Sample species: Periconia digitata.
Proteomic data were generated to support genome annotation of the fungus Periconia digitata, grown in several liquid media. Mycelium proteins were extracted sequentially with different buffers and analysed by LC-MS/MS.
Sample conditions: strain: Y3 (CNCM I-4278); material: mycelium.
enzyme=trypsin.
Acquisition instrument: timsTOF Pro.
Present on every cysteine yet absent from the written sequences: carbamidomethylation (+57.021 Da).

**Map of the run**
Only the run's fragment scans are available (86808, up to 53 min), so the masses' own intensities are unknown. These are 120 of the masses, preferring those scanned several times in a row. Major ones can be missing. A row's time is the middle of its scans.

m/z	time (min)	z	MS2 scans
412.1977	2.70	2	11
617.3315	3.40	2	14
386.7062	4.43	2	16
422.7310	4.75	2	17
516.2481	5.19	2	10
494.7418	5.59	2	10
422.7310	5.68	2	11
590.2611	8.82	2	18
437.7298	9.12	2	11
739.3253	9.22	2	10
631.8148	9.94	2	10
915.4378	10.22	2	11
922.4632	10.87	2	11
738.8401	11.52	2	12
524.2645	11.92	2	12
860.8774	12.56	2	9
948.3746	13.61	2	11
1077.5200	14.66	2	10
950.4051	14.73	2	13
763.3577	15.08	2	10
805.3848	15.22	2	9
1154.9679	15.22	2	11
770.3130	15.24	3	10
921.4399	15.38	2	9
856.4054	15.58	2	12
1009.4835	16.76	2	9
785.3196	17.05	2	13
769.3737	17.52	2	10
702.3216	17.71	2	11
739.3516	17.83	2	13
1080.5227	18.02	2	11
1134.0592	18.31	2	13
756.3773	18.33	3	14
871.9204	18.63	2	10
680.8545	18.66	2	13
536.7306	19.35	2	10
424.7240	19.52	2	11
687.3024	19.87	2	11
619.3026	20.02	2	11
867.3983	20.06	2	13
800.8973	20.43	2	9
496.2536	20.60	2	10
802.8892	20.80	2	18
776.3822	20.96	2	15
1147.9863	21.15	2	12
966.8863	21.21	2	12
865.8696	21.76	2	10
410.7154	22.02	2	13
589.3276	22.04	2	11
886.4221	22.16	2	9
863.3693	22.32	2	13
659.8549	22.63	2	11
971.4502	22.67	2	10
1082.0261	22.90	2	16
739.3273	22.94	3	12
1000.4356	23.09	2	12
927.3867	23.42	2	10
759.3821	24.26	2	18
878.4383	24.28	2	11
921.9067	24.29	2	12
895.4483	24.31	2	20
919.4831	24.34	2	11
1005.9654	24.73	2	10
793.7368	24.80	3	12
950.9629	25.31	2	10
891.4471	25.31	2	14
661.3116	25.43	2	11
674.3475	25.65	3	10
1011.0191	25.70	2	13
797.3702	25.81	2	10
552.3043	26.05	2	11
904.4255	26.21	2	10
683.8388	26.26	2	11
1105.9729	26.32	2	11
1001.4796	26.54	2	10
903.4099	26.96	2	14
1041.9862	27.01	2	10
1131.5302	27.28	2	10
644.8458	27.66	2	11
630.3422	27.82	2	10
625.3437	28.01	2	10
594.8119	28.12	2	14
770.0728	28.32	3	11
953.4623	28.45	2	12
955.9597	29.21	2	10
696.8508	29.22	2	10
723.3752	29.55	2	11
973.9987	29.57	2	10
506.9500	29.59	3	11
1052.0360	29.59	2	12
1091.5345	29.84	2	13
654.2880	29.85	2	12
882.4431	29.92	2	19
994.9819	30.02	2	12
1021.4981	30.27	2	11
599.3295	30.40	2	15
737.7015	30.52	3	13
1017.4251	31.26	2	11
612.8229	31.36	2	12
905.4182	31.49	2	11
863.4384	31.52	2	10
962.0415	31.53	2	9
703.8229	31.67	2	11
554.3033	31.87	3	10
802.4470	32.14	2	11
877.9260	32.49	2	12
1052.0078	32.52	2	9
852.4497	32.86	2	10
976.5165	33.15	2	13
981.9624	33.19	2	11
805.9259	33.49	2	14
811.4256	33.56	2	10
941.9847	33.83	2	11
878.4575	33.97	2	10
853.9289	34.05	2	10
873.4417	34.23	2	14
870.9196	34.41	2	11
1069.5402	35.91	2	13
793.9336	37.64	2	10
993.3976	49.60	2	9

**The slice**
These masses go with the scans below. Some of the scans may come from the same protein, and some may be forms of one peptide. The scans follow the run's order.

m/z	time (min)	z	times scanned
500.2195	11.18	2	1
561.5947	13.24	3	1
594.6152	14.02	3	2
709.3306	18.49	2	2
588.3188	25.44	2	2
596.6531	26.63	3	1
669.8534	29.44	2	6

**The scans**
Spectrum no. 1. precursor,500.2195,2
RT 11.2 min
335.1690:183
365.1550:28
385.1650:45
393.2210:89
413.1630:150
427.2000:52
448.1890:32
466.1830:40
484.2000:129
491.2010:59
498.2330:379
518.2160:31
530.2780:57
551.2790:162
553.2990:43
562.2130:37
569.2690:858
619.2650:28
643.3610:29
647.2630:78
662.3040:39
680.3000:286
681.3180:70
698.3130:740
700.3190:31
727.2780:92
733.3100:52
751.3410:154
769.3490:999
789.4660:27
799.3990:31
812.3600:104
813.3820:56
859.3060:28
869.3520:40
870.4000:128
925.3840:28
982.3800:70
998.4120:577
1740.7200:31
Labelled peaks: 335.1690 [y3 +MGK], 498.2330 [y4 +Y], 569.2690 [y5 +A], 698.3130 [y6 +E], 769.3490 [y7 +A], 870.4000 [y8 +T], 680.3000 [y6-18], 751.3410 [y7-18], 413.1630 [b4-18], 484.2000 [b5-18], 647.2630 [b6-18]
Proposed peptide: ETAEAYMGK (confidence 99%)
Protein: Iron-sulfur cluster biogenesis chaperone, mitochondrial (PDIGIT_LOCUS10318, A0A9W4UK86)

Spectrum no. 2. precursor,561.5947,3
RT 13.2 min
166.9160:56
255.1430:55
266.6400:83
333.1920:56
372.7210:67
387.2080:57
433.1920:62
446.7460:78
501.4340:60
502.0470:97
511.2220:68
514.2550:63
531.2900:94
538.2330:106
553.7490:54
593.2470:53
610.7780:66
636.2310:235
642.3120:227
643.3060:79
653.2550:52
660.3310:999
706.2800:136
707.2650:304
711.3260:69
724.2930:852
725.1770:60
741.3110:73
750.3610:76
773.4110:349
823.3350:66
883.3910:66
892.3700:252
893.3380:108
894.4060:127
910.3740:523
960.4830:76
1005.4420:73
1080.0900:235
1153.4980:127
Labelled peaks: 531.2900 [y5], 660.3310 [y6 +E], 773.4110 [y7 +L], 387.2080 [y7(2+)], 538.2330 [b5], 653.2550 [b6 +D], 724.2930 [b7 +A], 910.3740 [b8 +W], 514.2550 [y5-17], 642.3120 [y6-18], 643.3060 [y6-17], 636.2310 [b6-17], 706.2800 [b7-18], 707.2650 [b7-17], 892.3700 [b8-18], 893.3380 [b8-17], 1005.4420 [b9-18]
Proposed peptide: QHTNGDAWLEAQGQK (confidence 90%)
Protein: Iron-sulfur cluster biogenesis chaperone, mitochondrial (PDIGIT_LOCUS10318, A0A9W4UK86)

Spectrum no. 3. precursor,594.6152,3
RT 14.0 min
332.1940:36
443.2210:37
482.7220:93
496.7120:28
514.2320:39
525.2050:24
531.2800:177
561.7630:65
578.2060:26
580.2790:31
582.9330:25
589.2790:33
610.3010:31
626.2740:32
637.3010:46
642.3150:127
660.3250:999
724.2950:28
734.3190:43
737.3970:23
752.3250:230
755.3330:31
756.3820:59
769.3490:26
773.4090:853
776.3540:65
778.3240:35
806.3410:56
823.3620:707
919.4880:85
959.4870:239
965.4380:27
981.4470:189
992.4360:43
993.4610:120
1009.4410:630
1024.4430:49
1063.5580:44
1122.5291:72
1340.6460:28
Against scan 2, the neutral mass is about 99.06 Da heavier. The peaks in common include that scan's y5, y6 and y7. Moved by the same mass: scan 2's b5 to 637.3010 (b6 here), b6 to 752.3250 (b7 here), b7 to 823.3620 (b8 here), b8 to 1009.4410 (b9 here).
Labelled peaks: 332.1940 [y3 +GQK], 531.2800 [y5 +AQ], 660.3250 [y6 +E], 773.4090 [y7 +L], 959.4870 [y8 +W], 580.2790 [b5], 637.3010 [b6 +G], 752.3250 [b7 +D], 823.3620 [b8 +A], 1009.4410 [b9 +W], 1122.5291 [b10 +L], 561.7630 [b10(2+)], 443.2210 [y4-17], 642.3150 [y6-18], 756.3820 [y7-17], 769.3490 [y14-17(2+)], 734.3190 [b7-18], 806.3410 [b8-17], 496.7120 [b9-17(2+)], 981.4470 [a9]
Proposed peptide: VQHTNGDAWLEAQGQK (confidence 99%)
Protein: Iron-sulfur cluster biogenesis chaperone, mitochondrial (PDIGIT_LOCUS10318, A0A9W4UK86)

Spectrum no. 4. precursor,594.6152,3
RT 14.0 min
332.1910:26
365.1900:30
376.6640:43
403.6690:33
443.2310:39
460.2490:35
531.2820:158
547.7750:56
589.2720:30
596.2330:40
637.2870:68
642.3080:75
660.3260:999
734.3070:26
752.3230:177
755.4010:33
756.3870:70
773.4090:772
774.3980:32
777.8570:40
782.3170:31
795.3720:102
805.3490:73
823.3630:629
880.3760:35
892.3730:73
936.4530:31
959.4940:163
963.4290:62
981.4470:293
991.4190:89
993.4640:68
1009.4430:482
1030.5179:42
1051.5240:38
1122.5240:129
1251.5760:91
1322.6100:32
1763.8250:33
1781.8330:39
Same precursor as scan 3 and at about the same time. Shared peaks include that scan's b8, b9, b10, y3, y5, y6, y7 and y8.
Labelled peaks: 332.1910 [y3 +GQK], 460.2490 [y4 +Q], 531.2820 [y5 +A], 660.3260 [y6 +E], 773.4090 [y7 +L], 959.4940 [y8 +W], 1030.5179 [y9 +A], 777.8570 [y14(2+)], 365.1900 [b3 +VQH], 752.3230 [b7], 376.6640 [b7(2+)], 823.3630 [b8 +A], 1009.4430 [b9 +W], 1122.5240 [b10 +L], 1251.5760 [b11 +E], 1322.6100 [b12 +A], 443.2310 [y4-17], 642.3080 [y6-18], 755.4010 [y7-18], 756.3870 [y7-17], 734.3070 [b7-18], 805.3490 [b8-18], 403.6690 [b8-17(2+)], 991.4190 [b9-18], 795.3720 [a8], 981.4470 [a9], 1781.8330 [p]
Proposed peptide: VQHTNGDAWLEAQGQK (confidence 99%)
Protein: Iron-sulfur cluster biogenesis chaperone, mitochondrial (PDIGIT_LOCUS10318, A0A9W4UK86)

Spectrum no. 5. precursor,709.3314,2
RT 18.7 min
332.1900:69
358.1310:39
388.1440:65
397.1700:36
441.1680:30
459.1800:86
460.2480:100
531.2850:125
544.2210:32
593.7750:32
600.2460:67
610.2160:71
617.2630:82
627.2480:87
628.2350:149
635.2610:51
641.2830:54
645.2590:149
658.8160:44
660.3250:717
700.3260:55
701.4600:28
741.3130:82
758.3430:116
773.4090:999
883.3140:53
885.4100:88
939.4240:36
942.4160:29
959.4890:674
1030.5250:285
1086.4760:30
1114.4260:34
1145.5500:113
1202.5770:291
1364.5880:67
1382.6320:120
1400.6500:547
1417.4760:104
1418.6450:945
Compared with scan 2, the neutral mass is about 265.11 Da lighter. Shared peaks include scan 2's y5, y6 and y7. Moved by the same mass: scan 2's b6 to 388.1440 (b4 here), b7 to 459.1800 (b5 here), b8 to 645.2590 (b6 here).
Labelled peaks: 332.1900 [y3 +GQK], 460.2480 [y4 +Q], 531.2850 [y5 +A], 660.3250 [y6 +E], 773.4090 [y7 +L], 959.4890 [y8 +W], 1030.5250 [y9 +A], 1145.5500 [y10 +D], 1202.5770 [y11 +G], 658.8160 [y12(2+) +N], 388.1440 [b4], 459.1800 [b5 +A], 645.2590 [b6 +W], 758.3430 [b7 +L], 1086.4760 [b10 +EAQ], 441.1680 [b5-18], 627.2480 [b6-18], 628.2350 [b6-17], 741.3130 [b7-17], 617.2630 [a6], 700.3260 [p-18(2+)], 358.1310 [NGDA internal]
Proposed peptide: TNGDAWLEAQGQK (confidence 99%)
Protein: Iron-sulfur cluster biogenesis chaperone, mitochondrial (PDIGIT_LOCUS10318, A0A9W4UK86)

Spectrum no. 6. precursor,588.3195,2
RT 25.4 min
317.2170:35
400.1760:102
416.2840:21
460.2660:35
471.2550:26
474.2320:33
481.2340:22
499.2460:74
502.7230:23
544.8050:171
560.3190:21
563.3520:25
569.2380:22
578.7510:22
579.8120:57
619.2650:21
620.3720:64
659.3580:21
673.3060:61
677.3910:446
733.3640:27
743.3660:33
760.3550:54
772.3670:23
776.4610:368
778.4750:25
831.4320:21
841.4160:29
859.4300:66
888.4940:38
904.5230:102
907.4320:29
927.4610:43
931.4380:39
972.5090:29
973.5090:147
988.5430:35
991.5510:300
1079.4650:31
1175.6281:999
Labelled peaks: 317.2170 [y3 +LGK], 416.2840 [y4 +V], 563.3520 [y5 +F], 620.3720 [y6 +G], 677.3910 [y7 +G], 776.4610 [y8 +V], 904.5230 [y9 +Q], 991.5510 [y10 +S], 544.8050 [y11(2+) +P], 400.1760 [b4], 499.2460 [b5 +V], 760.3550 [b8 +GGF], 859.4300 [b9 +V], 972.5090 [b10 +L], 481.2340 [b5-18], 841.4160 [b9-18], 471.2550 [a5], 831.4320 [a9], 579.8120 [p-17(2+)], 1175.6281 [p]
Proposed peptide: SPSQVGGFVLGK (confidence 99%)
Protein: Iron-sulfur cluster biogenesis chaperone, mitochondrial (PDIGIT_LOCUS10318, A0A9W4UK86)

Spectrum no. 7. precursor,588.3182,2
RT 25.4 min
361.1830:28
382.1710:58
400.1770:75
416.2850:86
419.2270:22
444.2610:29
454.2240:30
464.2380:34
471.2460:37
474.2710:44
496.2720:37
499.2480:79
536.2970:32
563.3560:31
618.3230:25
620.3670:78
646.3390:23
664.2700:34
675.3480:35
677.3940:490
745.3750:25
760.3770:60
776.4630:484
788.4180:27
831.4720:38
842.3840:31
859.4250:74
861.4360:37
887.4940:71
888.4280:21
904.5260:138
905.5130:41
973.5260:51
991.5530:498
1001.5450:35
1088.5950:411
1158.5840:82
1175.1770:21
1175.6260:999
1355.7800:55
Same precursor as scan 6 and at about the same time. Recurring here: that scan's b9, y4, y5, y6, y7, y8, y9 and y10.
Labelled peaks: 416.2850 [y4], 563.3560 [y5 +F], 620.3670 [y6 +G], 677.3940 [y7 +G], 776.4630 [y8 +V], 904.5260 [y9 +Q], 991.5530 [y10 +S], 496.2720 [y10(2+)], 1088.5950 [y11 +P], 400.1770 [b4], 499.2480 [b5 +V], 760.3770 [b8 +GGF], 859.4250 [b9 +V], 887.4940 [y9-17], 444.2610 [y9-17(2+)], 973.5260 [y10-18], 536.2970 [y11-17(2+)], 382.1710 [b4-18], 842.3840 [b9-17], 361.1830 [VGGF internal]
Proposed peptide: SPSQVGGFVLGK (confidence 99%)
Protein: Iron-sulfur cluster biogenesis chaperone, mitochondrial (PDIGIT_LOCUS10318, A0A9W4UK86)

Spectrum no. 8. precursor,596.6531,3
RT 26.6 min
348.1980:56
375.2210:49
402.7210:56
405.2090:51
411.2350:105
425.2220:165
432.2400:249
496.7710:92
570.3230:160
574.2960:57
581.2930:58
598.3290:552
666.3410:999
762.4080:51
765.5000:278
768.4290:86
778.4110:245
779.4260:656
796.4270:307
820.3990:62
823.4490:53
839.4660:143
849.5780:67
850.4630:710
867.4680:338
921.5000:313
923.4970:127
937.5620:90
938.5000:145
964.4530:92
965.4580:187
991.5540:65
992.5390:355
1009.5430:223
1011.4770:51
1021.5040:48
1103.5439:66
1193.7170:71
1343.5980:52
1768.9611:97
Labelled peaks: 375.2210 [y3 +LDK], 432.2400 [y4 +G], 666.3410 [y6 +AY], 779.4260 [y7 +L], 850.4630 [y8 +A], 921.5000 [y9 +A], 992.5390 [y10 +A], 496.7710 [y10(2+)], 598.3290 [b5], 348.1980 [b6(2+) +P], 796.4270 [b7 +T], 867.4680 [b8 +A], 938.5000 [b9 +A], 1009.5430 [b10 +A], 762.4080 [y7-17], 581.2930 [b5-17], 778.4110 [b7-18], 768.4290 [a7], 839.4660 [a8], 405.2090 [LAYG internal]
Proposed peptide: RVVNEPTAAALAYGLDK (confidence 99%)
Protein: Iron-sulfur cluster biogenesis chaperone, mitochondrial (PDIGIT_LOCUS10318, A0A9W4UK86)

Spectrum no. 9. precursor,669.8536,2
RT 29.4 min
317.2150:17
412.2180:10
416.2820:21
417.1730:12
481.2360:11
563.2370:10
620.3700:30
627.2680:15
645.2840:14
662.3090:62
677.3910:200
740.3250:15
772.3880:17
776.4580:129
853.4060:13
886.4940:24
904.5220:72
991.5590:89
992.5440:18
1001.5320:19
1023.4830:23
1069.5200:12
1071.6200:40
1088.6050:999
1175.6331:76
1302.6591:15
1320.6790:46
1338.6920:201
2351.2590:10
Relative to scan 6, this peptide measures about 163.07 Da heavier. Recurring here: that scan's y3, y4, y6, y7, y8, y9 and y10. Shifted by that mass: scan 6's b4 to 563.2370 (b5 here), b5 to 662.3090 (b6 here).
Labelled peaks: 317.2150 [y3 +LGK], 416.2820 [y4 +V], 620.3700 [y6 +GF], 677.3910 [y7 +G], 776.4580 [y8 +V], 904.5220 [y9 +Q], 991.5590 [y10 +S], 1088.6050 [y11 +P], 1175.6331 [y12 +S], 563.2370 [b5], 662.3090 [b6 +V], 417.1730 [b4-18], 645.2840 [b6-17], 1338.6920 [p], 412.2180 [PSQV internal]
Proposed peptide: YSPSQVGGFVLGK (confidence 99%)
Protein: Iron-sulfur cluster biogenesis chaperone, mitochondrial (PDIGIT_LOCUS10318, A0A9W4UK86)

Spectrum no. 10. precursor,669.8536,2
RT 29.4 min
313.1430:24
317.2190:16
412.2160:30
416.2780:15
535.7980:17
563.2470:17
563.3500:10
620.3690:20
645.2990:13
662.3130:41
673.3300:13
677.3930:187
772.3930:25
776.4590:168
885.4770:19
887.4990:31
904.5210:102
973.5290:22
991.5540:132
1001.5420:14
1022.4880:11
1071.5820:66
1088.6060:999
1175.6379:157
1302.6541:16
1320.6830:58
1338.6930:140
Same precursor as scan 9 and at about the same time. Recurring here: scan 9's y3, y6, y7, y8, y9, y10, y11 and y12.
Labelled peaks: 317.2190 [y3 +LGK], 563.3500 [y5 +FV], 620.3690 [y6 +G], 677.3930 [y7 +G], 776.4590 [y8 +V], 904.5210 [y9 +Q], 991.5540 [y10 +S], 1088.6060 [y11 +P], 1175.6379 [y12 +S], 563.2470 [b5], 662.3130 [b6 +V], 1022.4880 [b10], 887.4990 [y9-17], 973.5290 [y10-18], 1071.5820 [y11-17], 535.7980 [y11-18(2+)], 1338.6930 [p], 412.2160 [PSQV internal]
Proposed peptide: YSPSQVGGFVLGK (confidence 99%)
Protein: Iron-sulfur cluster biogenesis chaperone, mitochondrial (PDIGIT_LOCUS10318, A0A9W4UK86)

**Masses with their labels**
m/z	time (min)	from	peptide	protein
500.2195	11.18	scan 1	ETAEAYMGK	Iron-sulfur cluster biogenesis chaperone, mitochondrial (A0A9W4UK86)
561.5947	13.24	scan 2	QHTNGDAWLEAQGQK	Iron-sulfur cluster biogenesis chaperone, mitochondrial (A0A9W4UK86)
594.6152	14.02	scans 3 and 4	VQHTNGDAWLEAQGQK	Iron-sulfur cluster biogenesis chaperone, mitochondrial (A0A9W4UK86)
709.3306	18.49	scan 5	TNGDAWLEAQGQK	Iron-sulfur cluster biogenesis chaperone, mitochondrial (A0A9W4UK86)
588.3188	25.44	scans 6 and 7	SPSQVGGFVLGK	Iron-sulfur cluster biogenesis chaperone, mitochondrial (A0A9W4UK86)
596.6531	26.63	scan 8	RVVNEPTAAALAYGLDK	Iron-sulfur cluster biogenesis chaperone, mitochondrial (A0A9W4UK86)
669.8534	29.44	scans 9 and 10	YSPSQVGGFVLGK	Iron-sulfur cluster biogenesis chaperone, mitochondrial (A0A9W4UK86)

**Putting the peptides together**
- Scans 1, 2, 3, 4, 5, 6, 7, 8, 9 and 10: 7 peptides of Iron-sulfur cluster biogenesis chaperone, mitochondrial (PDIGIT_LOCUS10318, A0A9W4UK86). These scans cover residues 140-168, 171-179 and 213-229 of its 675 residues.